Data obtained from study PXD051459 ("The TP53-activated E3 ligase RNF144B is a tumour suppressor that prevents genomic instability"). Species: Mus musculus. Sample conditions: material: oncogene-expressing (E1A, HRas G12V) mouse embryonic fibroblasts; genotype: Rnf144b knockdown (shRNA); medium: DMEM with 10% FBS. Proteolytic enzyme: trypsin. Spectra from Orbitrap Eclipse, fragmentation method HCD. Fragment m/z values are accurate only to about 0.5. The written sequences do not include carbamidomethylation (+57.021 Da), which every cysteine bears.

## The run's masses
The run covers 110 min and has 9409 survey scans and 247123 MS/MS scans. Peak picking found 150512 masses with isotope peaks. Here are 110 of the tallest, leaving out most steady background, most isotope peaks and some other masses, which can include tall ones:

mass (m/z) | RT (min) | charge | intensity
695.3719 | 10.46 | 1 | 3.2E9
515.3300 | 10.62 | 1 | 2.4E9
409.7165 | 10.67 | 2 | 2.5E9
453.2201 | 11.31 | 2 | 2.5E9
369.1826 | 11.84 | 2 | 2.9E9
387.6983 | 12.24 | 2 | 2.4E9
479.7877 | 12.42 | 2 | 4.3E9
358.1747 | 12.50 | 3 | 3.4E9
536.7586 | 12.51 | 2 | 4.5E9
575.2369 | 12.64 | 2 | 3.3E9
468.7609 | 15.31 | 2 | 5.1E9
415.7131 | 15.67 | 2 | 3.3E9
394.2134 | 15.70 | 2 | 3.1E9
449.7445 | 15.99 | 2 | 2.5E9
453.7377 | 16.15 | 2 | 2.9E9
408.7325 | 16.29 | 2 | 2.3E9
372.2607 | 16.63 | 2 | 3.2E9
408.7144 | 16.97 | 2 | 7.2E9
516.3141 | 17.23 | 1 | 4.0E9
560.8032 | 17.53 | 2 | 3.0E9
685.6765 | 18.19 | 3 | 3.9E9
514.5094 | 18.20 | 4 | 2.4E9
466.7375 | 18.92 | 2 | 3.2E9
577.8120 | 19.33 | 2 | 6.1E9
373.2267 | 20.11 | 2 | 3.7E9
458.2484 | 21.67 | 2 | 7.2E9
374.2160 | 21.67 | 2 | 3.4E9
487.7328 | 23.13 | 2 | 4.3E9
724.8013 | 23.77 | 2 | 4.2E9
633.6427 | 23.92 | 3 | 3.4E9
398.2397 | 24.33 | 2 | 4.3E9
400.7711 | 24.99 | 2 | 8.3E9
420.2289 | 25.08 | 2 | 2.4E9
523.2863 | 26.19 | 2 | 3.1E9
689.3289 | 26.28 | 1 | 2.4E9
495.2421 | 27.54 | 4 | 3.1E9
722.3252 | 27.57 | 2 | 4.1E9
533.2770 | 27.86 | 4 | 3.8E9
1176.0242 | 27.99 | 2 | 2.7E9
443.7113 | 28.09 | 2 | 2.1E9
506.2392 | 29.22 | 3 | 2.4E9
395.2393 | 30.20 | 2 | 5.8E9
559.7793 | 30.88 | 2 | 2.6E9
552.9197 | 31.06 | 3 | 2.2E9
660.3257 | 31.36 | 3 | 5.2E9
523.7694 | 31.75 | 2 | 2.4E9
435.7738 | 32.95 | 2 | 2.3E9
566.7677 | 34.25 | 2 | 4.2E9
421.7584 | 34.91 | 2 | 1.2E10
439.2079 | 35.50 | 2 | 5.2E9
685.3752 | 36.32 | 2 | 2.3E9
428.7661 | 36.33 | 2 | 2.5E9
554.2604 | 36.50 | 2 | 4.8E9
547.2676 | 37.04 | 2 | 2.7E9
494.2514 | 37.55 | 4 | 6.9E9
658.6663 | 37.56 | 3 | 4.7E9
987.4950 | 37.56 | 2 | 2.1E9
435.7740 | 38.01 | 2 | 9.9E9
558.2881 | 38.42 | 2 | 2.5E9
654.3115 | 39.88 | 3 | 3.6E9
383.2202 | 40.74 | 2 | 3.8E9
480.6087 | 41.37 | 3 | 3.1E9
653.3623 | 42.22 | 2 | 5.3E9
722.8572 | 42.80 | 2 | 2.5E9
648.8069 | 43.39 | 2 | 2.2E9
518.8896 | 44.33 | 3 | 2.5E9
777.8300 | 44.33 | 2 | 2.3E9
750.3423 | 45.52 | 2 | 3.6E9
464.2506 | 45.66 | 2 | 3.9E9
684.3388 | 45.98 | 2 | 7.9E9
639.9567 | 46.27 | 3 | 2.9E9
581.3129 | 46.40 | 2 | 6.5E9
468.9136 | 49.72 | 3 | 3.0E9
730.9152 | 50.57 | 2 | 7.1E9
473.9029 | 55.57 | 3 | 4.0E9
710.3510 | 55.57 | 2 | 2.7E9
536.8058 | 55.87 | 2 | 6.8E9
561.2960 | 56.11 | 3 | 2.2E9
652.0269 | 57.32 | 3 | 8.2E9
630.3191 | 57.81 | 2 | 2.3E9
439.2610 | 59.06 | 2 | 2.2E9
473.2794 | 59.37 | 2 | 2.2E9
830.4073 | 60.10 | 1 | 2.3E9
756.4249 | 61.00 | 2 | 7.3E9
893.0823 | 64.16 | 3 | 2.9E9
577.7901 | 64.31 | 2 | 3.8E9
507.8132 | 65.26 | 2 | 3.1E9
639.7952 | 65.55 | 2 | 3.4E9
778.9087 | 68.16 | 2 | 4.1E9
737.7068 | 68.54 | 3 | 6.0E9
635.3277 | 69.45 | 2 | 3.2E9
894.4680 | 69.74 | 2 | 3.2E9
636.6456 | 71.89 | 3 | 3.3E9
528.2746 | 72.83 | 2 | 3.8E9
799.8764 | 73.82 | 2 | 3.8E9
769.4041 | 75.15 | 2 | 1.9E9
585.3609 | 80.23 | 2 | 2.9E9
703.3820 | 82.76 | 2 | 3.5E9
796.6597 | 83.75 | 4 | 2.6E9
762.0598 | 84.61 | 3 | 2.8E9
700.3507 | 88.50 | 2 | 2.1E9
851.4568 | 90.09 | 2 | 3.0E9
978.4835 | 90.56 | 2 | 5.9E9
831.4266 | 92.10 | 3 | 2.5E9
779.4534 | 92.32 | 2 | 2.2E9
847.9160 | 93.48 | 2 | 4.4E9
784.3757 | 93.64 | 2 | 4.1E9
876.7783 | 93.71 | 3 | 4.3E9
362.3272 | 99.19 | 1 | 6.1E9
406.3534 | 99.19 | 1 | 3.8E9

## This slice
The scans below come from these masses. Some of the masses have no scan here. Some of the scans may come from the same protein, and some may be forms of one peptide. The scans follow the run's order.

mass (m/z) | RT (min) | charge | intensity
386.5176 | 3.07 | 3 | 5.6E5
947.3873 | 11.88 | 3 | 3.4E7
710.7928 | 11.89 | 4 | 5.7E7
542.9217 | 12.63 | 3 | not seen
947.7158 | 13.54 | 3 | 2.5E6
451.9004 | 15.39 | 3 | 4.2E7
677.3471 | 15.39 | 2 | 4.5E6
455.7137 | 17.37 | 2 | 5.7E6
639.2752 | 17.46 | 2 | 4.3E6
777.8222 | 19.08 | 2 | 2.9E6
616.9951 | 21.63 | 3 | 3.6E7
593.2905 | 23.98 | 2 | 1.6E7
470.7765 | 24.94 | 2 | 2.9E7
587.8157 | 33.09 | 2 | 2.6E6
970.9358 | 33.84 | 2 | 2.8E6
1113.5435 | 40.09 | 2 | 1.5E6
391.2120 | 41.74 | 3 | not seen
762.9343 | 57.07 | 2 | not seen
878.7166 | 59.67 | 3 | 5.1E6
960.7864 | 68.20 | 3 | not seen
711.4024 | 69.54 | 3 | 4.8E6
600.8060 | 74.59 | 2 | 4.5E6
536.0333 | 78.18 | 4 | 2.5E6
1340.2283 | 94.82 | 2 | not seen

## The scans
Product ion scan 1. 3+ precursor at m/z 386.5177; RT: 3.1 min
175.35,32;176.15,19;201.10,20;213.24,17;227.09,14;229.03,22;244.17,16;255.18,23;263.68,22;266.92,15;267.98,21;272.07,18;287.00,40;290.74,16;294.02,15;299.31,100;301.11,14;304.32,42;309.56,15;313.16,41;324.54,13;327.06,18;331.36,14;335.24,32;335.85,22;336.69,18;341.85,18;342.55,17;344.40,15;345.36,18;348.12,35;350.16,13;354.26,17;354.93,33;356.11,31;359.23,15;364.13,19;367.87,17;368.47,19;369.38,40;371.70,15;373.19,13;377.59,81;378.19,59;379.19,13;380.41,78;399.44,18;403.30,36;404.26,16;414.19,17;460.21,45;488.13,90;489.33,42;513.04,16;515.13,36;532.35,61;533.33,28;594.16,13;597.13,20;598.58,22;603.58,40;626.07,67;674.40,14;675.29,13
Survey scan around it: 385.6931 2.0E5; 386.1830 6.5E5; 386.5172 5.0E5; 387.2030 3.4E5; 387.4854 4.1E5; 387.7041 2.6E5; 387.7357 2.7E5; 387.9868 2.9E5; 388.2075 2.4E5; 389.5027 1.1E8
Peptide matches:
1. DRSEHEVER at M+1 - near certain
Matched peaks:
175.35,y1
244.17,a2
255.18,b2-NH3
266.92,y4 2+ or y6 3+
272.07,b2
304.32,y2
313.16,b5 2+
335.24,y5 2+
348.12,y8 3+
359.23,b3
377.59,b6 2+
380.41,parent-H2O 3+
403.30,y3
488.13,b4
532.35,y4
533.33,y4 M+1

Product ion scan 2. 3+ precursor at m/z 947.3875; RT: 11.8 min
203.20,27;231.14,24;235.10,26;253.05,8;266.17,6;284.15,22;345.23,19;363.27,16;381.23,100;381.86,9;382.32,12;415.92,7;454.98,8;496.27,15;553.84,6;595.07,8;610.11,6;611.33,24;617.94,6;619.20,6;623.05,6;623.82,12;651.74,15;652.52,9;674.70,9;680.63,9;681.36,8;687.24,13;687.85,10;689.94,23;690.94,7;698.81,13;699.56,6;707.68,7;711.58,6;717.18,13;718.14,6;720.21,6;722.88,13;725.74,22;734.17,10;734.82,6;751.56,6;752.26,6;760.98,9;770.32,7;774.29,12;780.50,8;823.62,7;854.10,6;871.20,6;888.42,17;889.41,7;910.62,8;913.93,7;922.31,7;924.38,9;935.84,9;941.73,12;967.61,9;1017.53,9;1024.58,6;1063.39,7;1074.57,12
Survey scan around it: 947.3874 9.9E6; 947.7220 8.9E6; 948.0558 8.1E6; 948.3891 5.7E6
Peptide matches:
1. TENAGDQHGGGGGGGSGAAGGGGGENYDDPHK - near certain
Matched peaks:
203.20,a2
231.14,b2
266.17,y2-H2O
284.15,y2
345.23,b3
363.27,y3-H2O
381.23,y3
496.27,y4
595.07,y11 2+
611.33,y5
689.94,b17-H2O 2+
698.81,b17 2+
722.88,y15 2+
760.98,b19-H2O 2+
774.29,y6
823.62,y18 2+
888.42,y7
889.41,y7 M+1
941.73,parent-H2O 3+
1017.53,y8
1024.58,b11
1074.57,y9

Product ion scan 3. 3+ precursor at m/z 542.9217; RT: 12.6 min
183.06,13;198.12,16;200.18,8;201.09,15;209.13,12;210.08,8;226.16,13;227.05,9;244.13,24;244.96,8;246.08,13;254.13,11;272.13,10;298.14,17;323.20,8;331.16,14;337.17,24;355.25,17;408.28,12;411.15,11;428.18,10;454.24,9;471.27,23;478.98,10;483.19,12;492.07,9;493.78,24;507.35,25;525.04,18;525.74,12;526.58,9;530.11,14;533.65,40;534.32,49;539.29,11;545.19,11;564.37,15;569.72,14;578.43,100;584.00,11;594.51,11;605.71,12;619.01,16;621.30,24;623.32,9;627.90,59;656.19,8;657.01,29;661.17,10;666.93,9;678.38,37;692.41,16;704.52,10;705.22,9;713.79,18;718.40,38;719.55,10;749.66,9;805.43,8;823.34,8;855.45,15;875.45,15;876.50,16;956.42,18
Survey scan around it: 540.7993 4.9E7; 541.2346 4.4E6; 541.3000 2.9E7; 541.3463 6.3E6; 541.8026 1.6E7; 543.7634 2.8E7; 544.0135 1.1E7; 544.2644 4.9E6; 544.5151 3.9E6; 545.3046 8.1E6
Peptide matches:
1. EAATVAQTHGPCQEK - near certain
Matched peaks:
201.09,b2
244.13,a3
254.13,b3-H2O
272.13,b3
355.25,b4-H2O
428.18,y7 2+
454.24,b5-H2O
478.98,y8 2+
564.37,y4
578.43,y10 2+
627.90,y11 2+
661.17,y5
678.38,y12 2+
718.40,y6
719.55,y6 M+1
749.66,y14 2+
855.45,y7
956.42,y8

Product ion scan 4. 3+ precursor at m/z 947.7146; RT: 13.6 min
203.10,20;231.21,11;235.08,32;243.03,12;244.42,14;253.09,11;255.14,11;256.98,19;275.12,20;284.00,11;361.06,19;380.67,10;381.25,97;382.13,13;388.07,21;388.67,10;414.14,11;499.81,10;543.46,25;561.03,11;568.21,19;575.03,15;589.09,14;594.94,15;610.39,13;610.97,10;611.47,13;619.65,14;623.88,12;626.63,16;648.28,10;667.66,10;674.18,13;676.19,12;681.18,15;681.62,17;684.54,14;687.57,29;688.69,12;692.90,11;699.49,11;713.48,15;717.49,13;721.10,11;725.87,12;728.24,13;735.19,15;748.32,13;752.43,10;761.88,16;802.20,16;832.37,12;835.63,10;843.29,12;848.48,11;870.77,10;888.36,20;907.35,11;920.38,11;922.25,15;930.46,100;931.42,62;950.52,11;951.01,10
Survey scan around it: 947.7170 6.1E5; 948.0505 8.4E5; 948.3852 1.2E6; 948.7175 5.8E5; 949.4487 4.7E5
Against scan 2, the neutral mass is about 0.98 Da heavier. Recurring here: scan 2's b2, y2, y3 and y7.
Peptide matches:
1. TEN(+0.98)AGDQHGGGGGGGSGAAGGGGGENYDDPHK - toss-up
Matched peaks:
203.10,a2
231.21,b2
284.00,y2
381.25,y3
382.13,y3 M+1
589.09,b6
699.49,b17 2+
888.36,y7

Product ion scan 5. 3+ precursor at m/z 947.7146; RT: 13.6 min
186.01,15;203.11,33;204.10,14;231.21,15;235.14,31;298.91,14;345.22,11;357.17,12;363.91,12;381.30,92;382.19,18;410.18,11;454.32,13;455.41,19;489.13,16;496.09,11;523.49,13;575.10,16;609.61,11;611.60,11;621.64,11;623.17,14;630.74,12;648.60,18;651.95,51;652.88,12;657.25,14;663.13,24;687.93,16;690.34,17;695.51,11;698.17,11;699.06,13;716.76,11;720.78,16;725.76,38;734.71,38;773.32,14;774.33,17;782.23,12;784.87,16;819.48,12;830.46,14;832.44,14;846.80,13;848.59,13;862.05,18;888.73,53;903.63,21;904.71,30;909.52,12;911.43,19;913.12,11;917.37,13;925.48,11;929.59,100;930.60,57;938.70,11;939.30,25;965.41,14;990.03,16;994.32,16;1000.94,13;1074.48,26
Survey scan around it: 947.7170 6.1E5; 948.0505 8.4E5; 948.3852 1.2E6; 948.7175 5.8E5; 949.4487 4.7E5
Peptide matches:
1. TENAGDQ(+0.98)HGGGGGGGSGAAGGGGGENYDDPHK - toss-up
2. TEN(+0.98)AGDQHGGGGGGGSGAAGGGGGENYDDPHK - long shot
Positional isomers that this scan does not fully resolve.
Matched peaks for the first candidate:
203.11,a2
231.21,b2
345.22,b3
381.30,y3
382.19,y3 M+1
651.95,y13 2+
725.76,b18-H2O 2+
734.71,b18 2+
774.33,y6
911.43,b9
913.12,b24 2+
1074.48,y9

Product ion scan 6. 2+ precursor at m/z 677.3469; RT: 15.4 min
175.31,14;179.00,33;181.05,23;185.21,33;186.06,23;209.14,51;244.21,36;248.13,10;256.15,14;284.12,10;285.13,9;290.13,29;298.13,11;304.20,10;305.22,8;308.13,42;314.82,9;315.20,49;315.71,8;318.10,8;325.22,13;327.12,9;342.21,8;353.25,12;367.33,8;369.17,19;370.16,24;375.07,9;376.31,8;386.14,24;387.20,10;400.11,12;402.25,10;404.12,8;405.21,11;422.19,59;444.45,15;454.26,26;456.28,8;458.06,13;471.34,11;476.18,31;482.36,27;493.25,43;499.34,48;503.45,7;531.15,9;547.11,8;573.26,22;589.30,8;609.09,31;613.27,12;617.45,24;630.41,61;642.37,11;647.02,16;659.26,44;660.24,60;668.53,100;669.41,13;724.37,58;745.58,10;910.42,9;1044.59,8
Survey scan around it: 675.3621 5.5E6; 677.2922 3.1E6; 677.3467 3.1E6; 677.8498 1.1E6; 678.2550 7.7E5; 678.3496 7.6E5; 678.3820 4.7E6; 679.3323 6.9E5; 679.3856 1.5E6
Peptide matches:
1. HATGIEDGELRR - near certain
Matched peaks:
181.05,a2
209.14,b2
367.33,b4
444.45,y3
503.45,b10-H2O 2+
573.26,y4 or y10 2+
609.09,y11 2+
630.41,y5
668.53,parent-H2O 2+
724.37,b7
910.42,b9
1044.59,y9

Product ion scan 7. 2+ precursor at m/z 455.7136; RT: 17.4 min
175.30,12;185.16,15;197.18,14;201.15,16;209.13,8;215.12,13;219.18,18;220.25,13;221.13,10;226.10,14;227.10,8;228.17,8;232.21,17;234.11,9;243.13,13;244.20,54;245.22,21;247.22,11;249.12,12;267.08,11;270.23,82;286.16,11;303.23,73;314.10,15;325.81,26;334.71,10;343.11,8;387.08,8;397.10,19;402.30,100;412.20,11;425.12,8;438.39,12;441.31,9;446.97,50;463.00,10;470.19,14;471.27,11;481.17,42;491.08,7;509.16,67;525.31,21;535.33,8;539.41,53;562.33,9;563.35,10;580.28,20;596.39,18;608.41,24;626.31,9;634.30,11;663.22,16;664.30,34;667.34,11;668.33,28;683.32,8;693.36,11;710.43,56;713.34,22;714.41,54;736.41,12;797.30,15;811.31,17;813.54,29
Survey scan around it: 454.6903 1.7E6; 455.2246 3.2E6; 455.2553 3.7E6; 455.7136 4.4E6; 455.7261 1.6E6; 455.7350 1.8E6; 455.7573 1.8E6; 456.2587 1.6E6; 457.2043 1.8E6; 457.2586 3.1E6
Peptide matches:
1. (-17.03)-QMEHVQR - likely
Matched peaks:
175.30,y1
215.12,a2
226.10,b2-NH3
243.13,b2
270.23,y4 2+
286.16,y2-NH3
303.23,y2
402.30,y3
446.97,parent-H2O 2+
491.08,b4-H2O
509.16,b4
539.41,y4
608.41,b5
668.33,y5
736.41,b6

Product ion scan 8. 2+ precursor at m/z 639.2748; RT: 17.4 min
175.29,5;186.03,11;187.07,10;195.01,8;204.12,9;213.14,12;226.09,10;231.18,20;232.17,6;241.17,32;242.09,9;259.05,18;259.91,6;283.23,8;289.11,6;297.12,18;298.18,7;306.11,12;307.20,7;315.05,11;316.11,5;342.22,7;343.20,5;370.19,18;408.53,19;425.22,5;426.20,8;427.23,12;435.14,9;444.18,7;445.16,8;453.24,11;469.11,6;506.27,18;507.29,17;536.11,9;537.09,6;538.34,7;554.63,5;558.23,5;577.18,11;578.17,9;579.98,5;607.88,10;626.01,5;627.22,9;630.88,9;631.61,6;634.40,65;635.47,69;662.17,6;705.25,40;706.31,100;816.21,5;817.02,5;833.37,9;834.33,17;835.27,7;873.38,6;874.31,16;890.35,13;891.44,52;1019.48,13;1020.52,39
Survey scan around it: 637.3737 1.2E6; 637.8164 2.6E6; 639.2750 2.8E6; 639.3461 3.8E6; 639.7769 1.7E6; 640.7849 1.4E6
Peptide matches:
1. EEEGQAGAAEMR - near certain
Matched peaks:
175.29,y1
231.18,a2
241.17,b2-H2O
259.05,b2
289.11,y2-NH3
306.11,y2
370.19,b3-H2O
427.23,b4-H2O
435.14,y3
445.16,b4
506.27,y4
577.18,y5
627.22,b6-NH3
634.40,y6
705.25,y7
833.37,y8
873.38,y9-NH3
890.35,y9
1019.48,y10

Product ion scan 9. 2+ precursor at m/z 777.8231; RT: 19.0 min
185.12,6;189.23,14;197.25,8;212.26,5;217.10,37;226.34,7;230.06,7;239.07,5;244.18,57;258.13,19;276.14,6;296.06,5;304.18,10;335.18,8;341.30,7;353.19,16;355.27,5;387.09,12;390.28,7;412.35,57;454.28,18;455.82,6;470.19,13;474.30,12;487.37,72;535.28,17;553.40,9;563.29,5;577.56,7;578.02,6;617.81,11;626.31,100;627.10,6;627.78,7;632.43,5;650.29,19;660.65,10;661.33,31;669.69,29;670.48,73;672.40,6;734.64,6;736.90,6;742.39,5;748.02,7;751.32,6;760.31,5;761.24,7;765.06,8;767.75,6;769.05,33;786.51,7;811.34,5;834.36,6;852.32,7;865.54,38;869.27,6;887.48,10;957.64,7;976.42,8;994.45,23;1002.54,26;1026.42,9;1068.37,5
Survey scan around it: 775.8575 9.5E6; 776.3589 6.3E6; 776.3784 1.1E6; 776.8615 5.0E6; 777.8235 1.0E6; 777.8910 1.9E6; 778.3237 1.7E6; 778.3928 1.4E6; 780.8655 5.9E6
Peptide matches:
1. SESPCESQYPNEK - near certain
Matched peaks:
189.23,a2
217.10,b2
258.13,y2-H2O
304.18,b3
390.28,y3
470.19,y4-NH3
487.37,y4
578.02,y9 2+
626.31,y10 2+
632.43,y5-H2O
650.29,y5
669.69,y11 2+
672.40,b6-H2O
769.05,parent-H2O 2+
865.54,y7
887.48,b8-H2O
976.42,y8-H2O
994.45,y8
1068.37,b9

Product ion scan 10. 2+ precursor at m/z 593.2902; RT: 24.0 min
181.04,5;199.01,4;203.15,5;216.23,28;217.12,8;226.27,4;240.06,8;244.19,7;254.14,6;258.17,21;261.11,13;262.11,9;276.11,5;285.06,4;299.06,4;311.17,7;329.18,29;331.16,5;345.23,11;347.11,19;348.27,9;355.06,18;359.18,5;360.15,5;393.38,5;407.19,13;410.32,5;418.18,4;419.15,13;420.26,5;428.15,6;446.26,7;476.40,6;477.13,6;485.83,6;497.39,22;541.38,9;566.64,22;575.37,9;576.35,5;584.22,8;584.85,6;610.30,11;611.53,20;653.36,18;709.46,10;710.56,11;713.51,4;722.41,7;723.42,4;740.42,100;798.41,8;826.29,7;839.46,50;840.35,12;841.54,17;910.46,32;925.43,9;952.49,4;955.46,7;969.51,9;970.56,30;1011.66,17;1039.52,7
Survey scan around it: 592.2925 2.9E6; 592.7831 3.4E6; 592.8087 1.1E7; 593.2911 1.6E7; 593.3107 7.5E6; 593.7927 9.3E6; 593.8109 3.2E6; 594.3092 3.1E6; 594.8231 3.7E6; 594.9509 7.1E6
Peptide matches:
1. SSTAVSSFANSK - near certain
Matched peaks:
216.23,y2-H2O
258.17,b3-H2O
276.11,b3
329.18,b4-H2O
331.16,y3-NH3
347.11,b4
348.27,y3
418.18,a5
419.15,y4
446.26,b5
497.39,y10-H2O 2+
653.36,y6
722.41,y7-H2O
740.42,y7
839.46,y8
840.35,y8 M+1
910.46,y9
952.49,b10
1011.66,y10
1039.52,b11

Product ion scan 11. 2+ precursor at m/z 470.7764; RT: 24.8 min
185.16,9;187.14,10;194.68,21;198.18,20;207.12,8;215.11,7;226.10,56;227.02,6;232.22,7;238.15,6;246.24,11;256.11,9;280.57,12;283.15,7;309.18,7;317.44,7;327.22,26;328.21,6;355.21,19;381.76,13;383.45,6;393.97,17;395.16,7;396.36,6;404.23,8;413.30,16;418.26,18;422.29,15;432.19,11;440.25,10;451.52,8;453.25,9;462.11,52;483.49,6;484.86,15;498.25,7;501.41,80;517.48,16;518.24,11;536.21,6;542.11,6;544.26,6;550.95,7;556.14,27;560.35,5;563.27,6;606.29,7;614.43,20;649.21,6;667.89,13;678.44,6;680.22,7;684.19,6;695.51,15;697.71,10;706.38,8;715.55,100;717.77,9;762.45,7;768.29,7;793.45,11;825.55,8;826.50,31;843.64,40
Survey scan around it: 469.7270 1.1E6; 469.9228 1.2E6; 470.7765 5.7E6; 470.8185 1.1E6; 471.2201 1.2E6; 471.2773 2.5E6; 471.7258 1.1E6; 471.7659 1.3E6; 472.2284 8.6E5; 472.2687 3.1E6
Peptide matches:
1. PQTLPSAVK - near certain
Matched peaks:
198.18,a2
226.10,b2
246.24,y2
309.18,b3-H2O
317.44,y3
327.22,b3
404.23,y4
422.29,b4-H2O or y8 2+
440.25,b4
462.11,parent-H2O 2+
501.41,y5
614.43,y6
678.44,b7-NH3
695.51,b7
715.55,y7
825.55,y8-H2O
826.50,y8-NH3
843.64,y8

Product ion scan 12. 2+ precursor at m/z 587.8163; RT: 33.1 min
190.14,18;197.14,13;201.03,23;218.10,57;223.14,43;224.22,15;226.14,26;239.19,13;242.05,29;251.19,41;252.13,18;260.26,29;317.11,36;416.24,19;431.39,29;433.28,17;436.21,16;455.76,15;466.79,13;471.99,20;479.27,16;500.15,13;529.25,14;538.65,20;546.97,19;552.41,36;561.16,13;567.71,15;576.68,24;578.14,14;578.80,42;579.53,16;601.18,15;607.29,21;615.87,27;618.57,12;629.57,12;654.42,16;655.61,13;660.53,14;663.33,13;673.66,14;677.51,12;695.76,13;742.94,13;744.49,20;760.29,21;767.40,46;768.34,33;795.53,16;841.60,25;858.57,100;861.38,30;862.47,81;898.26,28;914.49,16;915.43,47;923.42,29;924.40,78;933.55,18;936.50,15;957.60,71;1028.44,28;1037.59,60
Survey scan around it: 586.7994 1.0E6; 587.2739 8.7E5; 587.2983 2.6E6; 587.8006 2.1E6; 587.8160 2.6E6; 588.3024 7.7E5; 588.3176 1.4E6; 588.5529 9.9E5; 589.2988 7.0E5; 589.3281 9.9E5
Peptide matches:
1. GCVNNTIVAVK - near certain
Matched peaks:
190.14,a2
218.10,b2
317.11,b3 or y3
416.24,y4
431.39,b4
479.27,y9 2+
529.25,y5
578.80,parent-H2O 2+
744.49,y7
858.57,y8
957.60,y9
1028.44,b10

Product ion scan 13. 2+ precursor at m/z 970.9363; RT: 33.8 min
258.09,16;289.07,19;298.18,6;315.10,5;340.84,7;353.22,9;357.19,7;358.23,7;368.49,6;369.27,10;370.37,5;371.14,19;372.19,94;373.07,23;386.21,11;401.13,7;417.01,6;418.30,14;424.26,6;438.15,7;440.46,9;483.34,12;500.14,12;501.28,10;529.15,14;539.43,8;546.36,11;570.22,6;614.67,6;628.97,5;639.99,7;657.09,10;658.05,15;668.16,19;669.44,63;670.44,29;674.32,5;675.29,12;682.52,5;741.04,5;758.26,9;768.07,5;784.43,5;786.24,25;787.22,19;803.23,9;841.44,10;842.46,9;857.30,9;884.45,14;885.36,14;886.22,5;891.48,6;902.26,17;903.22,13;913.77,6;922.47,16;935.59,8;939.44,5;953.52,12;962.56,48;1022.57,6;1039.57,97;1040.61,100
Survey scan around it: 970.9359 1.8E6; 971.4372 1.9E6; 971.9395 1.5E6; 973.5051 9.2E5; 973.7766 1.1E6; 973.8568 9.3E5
Peptide matches:
1. QEGACQEVPTGDPAEPGAK - near certain
Matched peaks:
258.09,b2
298.18,b3-NH3
315.10,b3
369.27,b4-NH3
372.19,y4
373.07,y4 M+1
386.21,b4
483.34,y5-H2O
529.15,b5-NH3
546.36,b5
657.09,b6-NH3
669.44,y7
670.44,y7 M+1
674.32,b6
784.43,y8
786.24,b7-NH3
803.23,b7
841.44,y9
884.45,b8-H2O
885.36,b8-NH3
886.22,b8-NH3 M+1
902.26,b8
903.22,b8 M+1
1022.57,y11-NH3
1039.57,y11

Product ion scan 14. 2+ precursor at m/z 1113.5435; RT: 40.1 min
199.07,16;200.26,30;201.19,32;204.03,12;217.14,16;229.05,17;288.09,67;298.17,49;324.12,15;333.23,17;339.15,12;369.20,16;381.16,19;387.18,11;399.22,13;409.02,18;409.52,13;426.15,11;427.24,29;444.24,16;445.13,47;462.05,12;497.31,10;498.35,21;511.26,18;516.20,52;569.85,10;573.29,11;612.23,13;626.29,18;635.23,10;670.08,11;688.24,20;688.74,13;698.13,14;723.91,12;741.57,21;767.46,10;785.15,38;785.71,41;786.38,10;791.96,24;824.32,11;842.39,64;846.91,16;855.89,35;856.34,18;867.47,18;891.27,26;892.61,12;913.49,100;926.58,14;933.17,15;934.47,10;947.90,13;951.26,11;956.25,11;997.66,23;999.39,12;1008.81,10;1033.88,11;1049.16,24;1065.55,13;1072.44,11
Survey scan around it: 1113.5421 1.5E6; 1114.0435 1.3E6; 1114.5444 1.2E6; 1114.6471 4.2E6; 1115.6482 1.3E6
Peptide matches:
1. EVSEAKPEASLGDAGPPEESVK - near certain
Matched peaks:
201.19,a2
229.05,b2
288.09,a3
298.17,b3-H2O
333.23,y3
427.24,b4-H2O
444.24,y4-H2O
445.13,b4
462.05,y4
516.20,b5
573.29,y5-H2O
626.29,b6-H2O
688.24,y6
767.46,y7-H2O
785.15,y7
791.96,y16 2+
842.39,y8
855.89,y17 2+
913.49,y9
1049.16,y21 2+

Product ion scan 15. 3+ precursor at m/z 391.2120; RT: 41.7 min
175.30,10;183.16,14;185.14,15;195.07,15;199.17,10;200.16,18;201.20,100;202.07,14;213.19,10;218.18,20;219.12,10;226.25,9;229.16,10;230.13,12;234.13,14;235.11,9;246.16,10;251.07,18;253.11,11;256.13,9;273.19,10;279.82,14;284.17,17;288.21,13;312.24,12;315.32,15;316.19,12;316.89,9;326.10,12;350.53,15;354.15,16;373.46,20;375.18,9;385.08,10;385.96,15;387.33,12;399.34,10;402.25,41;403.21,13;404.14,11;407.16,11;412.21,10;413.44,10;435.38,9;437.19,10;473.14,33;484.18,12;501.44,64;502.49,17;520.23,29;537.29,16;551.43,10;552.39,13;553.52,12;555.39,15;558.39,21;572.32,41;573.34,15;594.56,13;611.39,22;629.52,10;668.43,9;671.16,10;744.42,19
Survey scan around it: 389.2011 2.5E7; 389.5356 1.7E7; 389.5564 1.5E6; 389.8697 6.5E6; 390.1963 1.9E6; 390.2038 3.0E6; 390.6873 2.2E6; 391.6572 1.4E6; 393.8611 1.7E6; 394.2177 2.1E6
Peptide matches:
1. TDHFAVVNLR - near certain
Matched peaks:
175.30,y1
199.17,b2-H2O
288.21,y2
354.15,b3
385.96,b7 2+
402.25,y3
403.21,y3 M+1
501.44,y4
502.49,y4 M+1
572.32,b5
573.34,b5 M+1

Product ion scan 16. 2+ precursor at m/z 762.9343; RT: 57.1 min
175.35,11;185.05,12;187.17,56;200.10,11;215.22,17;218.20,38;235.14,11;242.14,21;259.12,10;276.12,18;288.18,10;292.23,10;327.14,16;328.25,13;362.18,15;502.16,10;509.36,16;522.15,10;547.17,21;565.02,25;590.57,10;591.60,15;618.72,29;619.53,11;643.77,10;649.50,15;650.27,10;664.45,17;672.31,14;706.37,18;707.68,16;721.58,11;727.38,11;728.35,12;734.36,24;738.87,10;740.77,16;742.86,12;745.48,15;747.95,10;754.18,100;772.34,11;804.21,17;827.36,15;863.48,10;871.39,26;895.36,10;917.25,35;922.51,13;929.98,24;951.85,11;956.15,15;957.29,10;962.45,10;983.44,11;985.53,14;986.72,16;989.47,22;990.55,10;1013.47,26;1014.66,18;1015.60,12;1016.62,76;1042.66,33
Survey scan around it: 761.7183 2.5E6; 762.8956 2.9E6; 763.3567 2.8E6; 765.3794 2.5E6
Peptide matches:
1. LGALQGNHFTVVLR - near certain
Matched peaks:
242.14,b3
288.18,y2
327.14,a4
522.15,b6-H2O or y9 2+
706.37,y13 2+
734.36,y6
754.18,parent-H2O 2+
871.39,y7
985.53,y8
1042.66,y9

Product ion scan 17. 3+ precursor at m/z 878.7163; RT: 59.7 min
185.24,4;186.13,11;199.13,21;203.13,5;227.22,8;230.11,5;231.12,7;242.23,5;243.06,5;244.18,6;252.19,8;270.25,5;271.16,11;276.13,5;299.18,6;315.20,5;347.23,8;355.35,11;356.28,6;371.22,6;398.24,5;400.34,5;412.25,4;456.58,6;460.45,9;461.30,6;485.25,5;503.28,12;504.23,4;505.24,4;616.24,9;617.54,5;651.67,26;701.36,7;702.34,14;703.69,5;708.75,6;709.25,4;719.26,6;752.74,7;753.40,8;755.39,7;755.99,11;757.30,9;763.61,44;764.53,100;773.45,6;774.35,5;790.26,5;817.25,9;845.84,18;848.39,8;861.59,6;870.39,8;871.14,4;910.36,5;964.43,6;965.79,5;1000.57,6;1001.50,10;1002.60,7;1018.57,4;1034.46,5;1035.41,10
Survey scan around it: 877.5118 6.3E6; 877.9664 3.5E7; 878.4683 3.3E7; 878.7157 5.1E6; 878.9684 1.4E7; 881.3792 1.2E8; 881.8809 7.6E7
Peptide matches:
1. GGALEGDSEESVSSN(+0.98)GGHFAELPCAR - toss-up
Matched peaks:
186.13,b3
271.16,a4
299.18,b4
503.28,y4
504.23,y4 M+1
616.24,y5
817.25,y23 3+
845.84,y16 2+

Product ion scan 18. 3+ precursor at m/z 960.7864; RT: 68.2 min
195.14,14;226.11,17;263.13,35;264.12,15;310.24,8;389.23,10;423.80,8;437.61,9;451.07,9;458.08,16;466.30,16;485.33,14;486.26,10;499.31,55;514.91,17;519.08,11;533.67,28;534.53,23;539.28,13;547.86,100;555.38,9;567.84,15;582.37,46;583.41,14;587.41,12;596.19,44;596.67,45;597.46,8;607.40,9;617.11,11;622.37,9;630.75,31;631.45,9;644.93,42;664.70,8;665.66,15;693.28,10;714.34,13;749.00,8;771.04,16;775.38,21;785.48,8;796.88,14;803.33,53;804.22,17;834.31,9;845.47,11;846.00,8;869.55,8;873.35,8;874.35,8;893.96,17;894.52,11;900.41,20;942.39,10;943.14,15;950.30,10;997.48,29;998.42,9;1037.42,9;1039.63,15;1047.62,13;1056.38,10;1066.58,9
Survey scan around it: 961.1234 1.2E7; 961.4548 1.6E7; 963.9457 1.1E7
Peptide matches:
1. YGPQYGHPPPPPPPPDYGPHADSPVLM - very likely
Matched peaks:
263.13,y2
499.31,b9 2+
547.86,b10 2+
596.67,b11 2+
644.93,b12 2+
693.28,b13 2+
714.34,y7-H2O
785.48,b7-H2O
796.88,y15 2+
803.33,b7
804.22,b7 M+1
845.47,y16 2+
869.55,y8
893.96,y17 2+
900.41,b8
942.39,y18 2+
997.48,b9
998.42,b9 M+1
1039.63,y20 2+

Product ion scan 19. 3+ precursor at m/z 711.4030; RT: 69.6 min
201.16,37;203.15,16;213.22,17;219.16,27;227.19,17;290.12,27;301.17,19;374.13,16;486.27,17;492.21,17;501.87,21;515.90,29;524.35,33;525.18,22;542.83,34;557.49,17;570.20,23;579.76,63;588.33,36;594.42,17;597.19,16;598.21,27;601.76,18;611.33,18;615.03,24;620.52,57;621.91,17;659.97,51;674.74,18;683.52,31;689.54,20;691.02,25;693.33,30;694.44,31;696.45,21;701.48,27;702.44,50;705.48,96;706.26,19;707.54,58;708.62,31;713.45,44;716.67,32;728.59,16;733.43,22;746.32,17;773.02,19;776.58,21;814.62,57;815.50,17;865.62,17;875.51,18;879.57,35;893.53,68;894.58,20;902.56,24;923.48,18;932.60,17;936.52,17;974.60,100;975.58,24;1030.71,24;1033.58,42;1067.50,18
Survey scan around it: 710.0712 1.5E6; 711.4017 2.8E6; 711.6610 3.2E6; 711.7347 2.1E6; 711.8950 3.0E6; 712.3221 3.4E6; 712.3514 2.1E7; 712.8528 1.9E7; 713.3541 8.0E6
Peptide matches:
1. RQLPVLWHQCLLTLAQR - near certain
Matched peaks:
374.13,y3
515.90,b8 2+ or b12 3+
579.76,b9 2+
588.33,y5
594.42,b5
620.52,y10 2+
659.97,b10 2+
689.54,b6-H2O
701.48,y6
705.48,parent-H2O 3+
707.54,b6
708.62,b6 M+1
713.45,y11 2+
716.67,b11 2+
773.02,b12 2+
814.62,y7
815.50,y7 M+1
865.62,a7
875.51,b7-H2O
893.53,b7
894.58,b7 M+1
974.60,y8
975.58,y8 M+1
1030.71,b8

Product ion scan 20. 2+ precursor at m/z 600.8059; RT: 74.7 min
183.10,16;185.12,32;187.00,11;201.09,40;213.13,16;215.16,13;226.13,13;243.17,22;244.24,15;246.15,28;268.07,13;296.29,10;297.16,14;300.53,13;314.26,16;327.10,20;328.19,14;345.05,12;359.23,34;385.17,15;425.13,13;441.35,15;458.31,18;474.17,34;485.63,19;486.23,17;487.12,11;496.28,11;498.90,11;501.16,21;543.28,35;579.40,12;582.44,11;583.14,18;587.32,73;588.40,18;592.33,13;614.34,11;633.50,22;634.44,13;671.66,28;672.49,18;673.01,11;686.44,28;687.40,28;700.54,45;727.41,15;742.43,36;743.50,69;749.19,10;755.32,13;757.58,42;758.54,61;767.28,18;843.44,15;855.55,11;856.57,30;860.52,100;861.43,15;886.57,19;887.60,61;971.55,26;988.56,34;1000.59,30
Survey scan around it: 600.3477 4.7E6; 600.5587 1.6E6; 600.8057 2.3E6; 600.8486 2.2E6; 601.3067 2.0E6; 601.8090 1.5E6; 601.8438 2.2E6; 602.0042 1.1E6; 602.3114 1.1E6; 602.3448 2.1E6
Peptide matches:
1. DPQCLLDLAR - near certain
Matched peaks:
185.12,a2
213.13,b2
246.15,y2
359.23,y3
474.17,y4
501.16,b4
543.28,y9 2+
587.32,y5
588.40,y5 M+1
614.34,b5
700.54,y6
727.41,b6
843.44,y7-NH3
860.52,y7
861.43,y7 M+1
988.56,y8

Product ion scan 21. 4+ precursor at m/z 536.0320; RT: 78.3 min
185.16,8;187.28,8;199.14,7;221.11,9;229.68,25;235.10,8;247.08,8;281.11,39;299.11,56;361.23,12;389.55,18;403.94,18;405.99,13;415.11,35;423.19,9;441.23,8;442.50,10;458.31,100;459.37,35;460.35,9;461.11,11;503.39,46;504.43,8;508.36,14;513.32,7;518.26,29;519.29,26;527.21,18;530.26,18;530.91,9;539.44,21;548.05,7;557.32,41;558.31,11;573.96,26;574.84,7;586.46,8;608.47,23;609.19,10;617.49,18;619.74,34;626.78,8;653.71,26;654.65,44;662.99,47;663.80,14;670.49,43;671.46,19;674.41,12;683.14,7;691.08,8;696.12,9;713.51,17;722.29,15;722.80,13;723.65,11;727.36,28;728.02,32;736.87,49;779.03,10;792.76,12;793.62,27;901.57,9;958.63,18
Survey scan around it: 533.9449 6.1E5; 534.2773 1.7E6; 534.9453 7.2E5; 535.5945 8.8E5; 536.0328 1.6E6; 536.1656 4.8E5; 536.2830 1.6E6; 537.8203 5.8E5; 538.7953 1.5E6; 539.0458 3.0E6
Peptide matches:
1. LRN(+0.98)GNLHISACSFLVPWR - likely
2. LRNGN(+0.98)LHISACSFLVPWR - long shot
Positional isomers that this scan does not fully resolve.
Matched peaks for the first candidate:
229.68,y3 2+
361.23,y2
403.94,b7 2+
441.23,y3-NH3
442.50,b12 3+ or b4
458.31,y3
459.37,y3 M+1
557.32,y4
558.31,y4 M+1
586.46,y15 3+
619.74,b11 2+
662.99,b12 2+
670.49,y5
671.46,y5 M+1
793.62,y13 2+
901.57,b8-H2O

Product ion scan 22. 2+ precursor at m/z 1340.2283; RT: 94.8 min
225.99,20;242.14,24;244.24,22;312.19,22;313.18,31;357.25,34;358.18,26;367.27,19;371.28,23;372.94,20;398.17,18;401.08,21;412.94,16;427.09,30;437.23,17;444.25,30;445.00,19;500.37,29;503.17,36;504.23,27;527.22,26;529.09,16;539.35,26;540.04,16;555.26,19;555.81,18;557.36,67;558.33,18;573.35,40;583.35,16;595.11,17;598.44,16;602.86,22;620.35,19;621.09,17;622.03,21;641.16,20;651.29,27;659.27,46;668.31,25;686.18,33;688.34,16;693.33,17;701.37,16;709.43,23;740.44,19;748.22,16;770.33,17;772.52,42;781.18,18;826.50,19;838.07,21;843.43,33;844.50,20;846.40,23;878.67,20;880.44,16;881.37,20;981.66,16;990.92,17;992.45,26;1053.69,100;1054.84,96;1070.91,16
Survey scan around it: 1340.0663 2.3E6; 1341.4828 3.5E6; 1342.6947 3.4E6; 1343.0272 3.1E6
Peptide matches:
1. ESLDQIIVATPGLSSDPIALGVLQDK - very likely
Matched peaks:
312.19,b3-H2O
427.09,b4-H2O
503.17,y4
555.26,b5-H2O
573.35,b5
659.27,y6
668.31,b6-H2O
686.18,b6
772.52,y7
826.50,y8-NH3
843.43,y8
844.50,y8 M+1
880.44,b8-H2O
881.37,b8-NH3
1053.69,y10

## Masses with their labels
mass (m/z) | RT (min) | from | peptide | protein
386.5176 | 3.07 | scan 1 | DRSEHEVER at M+1 | Mroh1
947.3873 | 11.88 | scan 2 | TENAGDQHGGGGGGGSGAAGGGGGENYDDPHK | Hnrnpl
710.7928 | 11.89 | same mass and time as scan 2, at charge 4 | TENAGDQHGGGGGGGSGAAGGGGGENYDDPHK | Hnrnpl
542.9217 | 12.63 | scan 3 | EAATVAQTHGPCQEK | Irak4
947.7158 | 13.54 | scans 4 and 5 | TEN(+0.98)AGDQHGGGGGGGSGAAGGGGGENYDDPHK (uncertain) | Hnrnpl, if the peptide is right
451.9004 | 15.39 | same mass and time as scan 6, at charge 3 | HATGIEDGELRR | Cul4b
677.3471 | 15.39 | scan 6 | HATGIEDGELRR | Cul4b
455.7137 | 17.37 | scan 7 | (-17.03)-QMEHVQR (uncertain) | Thoc2, if the peptide is right
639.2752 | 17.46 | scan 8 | EEEGQAGAAEMR | Cdk5rap3
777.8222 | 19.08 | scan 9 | SESPCESQYPNEK | Thoc2
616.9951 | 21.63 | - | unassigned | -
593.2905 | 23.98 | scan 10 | SSTAVSSFANSK | Cul4b
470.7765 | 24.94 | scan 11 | PQTLPSAVK | Ppp1r8
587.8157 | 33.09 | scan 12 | GCVNNTIVAVK | Irak4
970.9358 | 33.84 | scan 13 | QEGACQEVPTGDPAEPGAK | Dus3l
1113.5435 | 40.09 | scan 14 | EVSEAKPEASLGDAGPPEESVK | Gspt2
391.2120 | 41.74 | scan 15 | TDHFAVVNLR | Fanci
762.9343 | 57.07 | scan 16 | LGALQGNHFTVVLR | Pus7
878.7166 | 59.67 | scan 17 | GGALEGDSEESVSSN(+0.98)GGHFAELPCAR (only a guess) | Hspbap1, if the peptide is right
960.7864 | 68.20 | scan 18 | YGPQYGHPPPPPPPPDYGPHADSPVLM | Hnrnpl
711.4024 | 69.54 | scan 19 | RQLPVLWHQCLLTLAQR | Bysl
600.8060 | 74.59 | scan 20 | DPQCLLDLAR | Tp53rkb
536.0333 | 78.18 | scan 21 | LRN(+0.98)GNLHISACSFLVPWR (site uncertain) | Timp1
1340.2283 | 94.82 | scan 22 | ESLDQIIVATPGLSSDPIALGVLQDK | Ubl7

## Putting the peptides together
- Scans 2 and 18: 2 peptides of Heterogeneous nuclear ribonucleoprotein L (Hnrnpl, Q8R081). These scans cover residues 63-94 and 356-382 of its 586 residues. Scans 4 and 5 may belong here too.
- Scans 3 and 12: 2 peptides of Interleukin-1 receptor-associated kinase 4 (Irak4, Q8R4K2). These scans cover residues 116-130 and 203-213 of its 459 residues.
- Scans 6 and 10: 2 peptides of Cullin-4B (Cul4b, A2A432). These scans cover residues 236-247 and 826-837 of its 970 residues.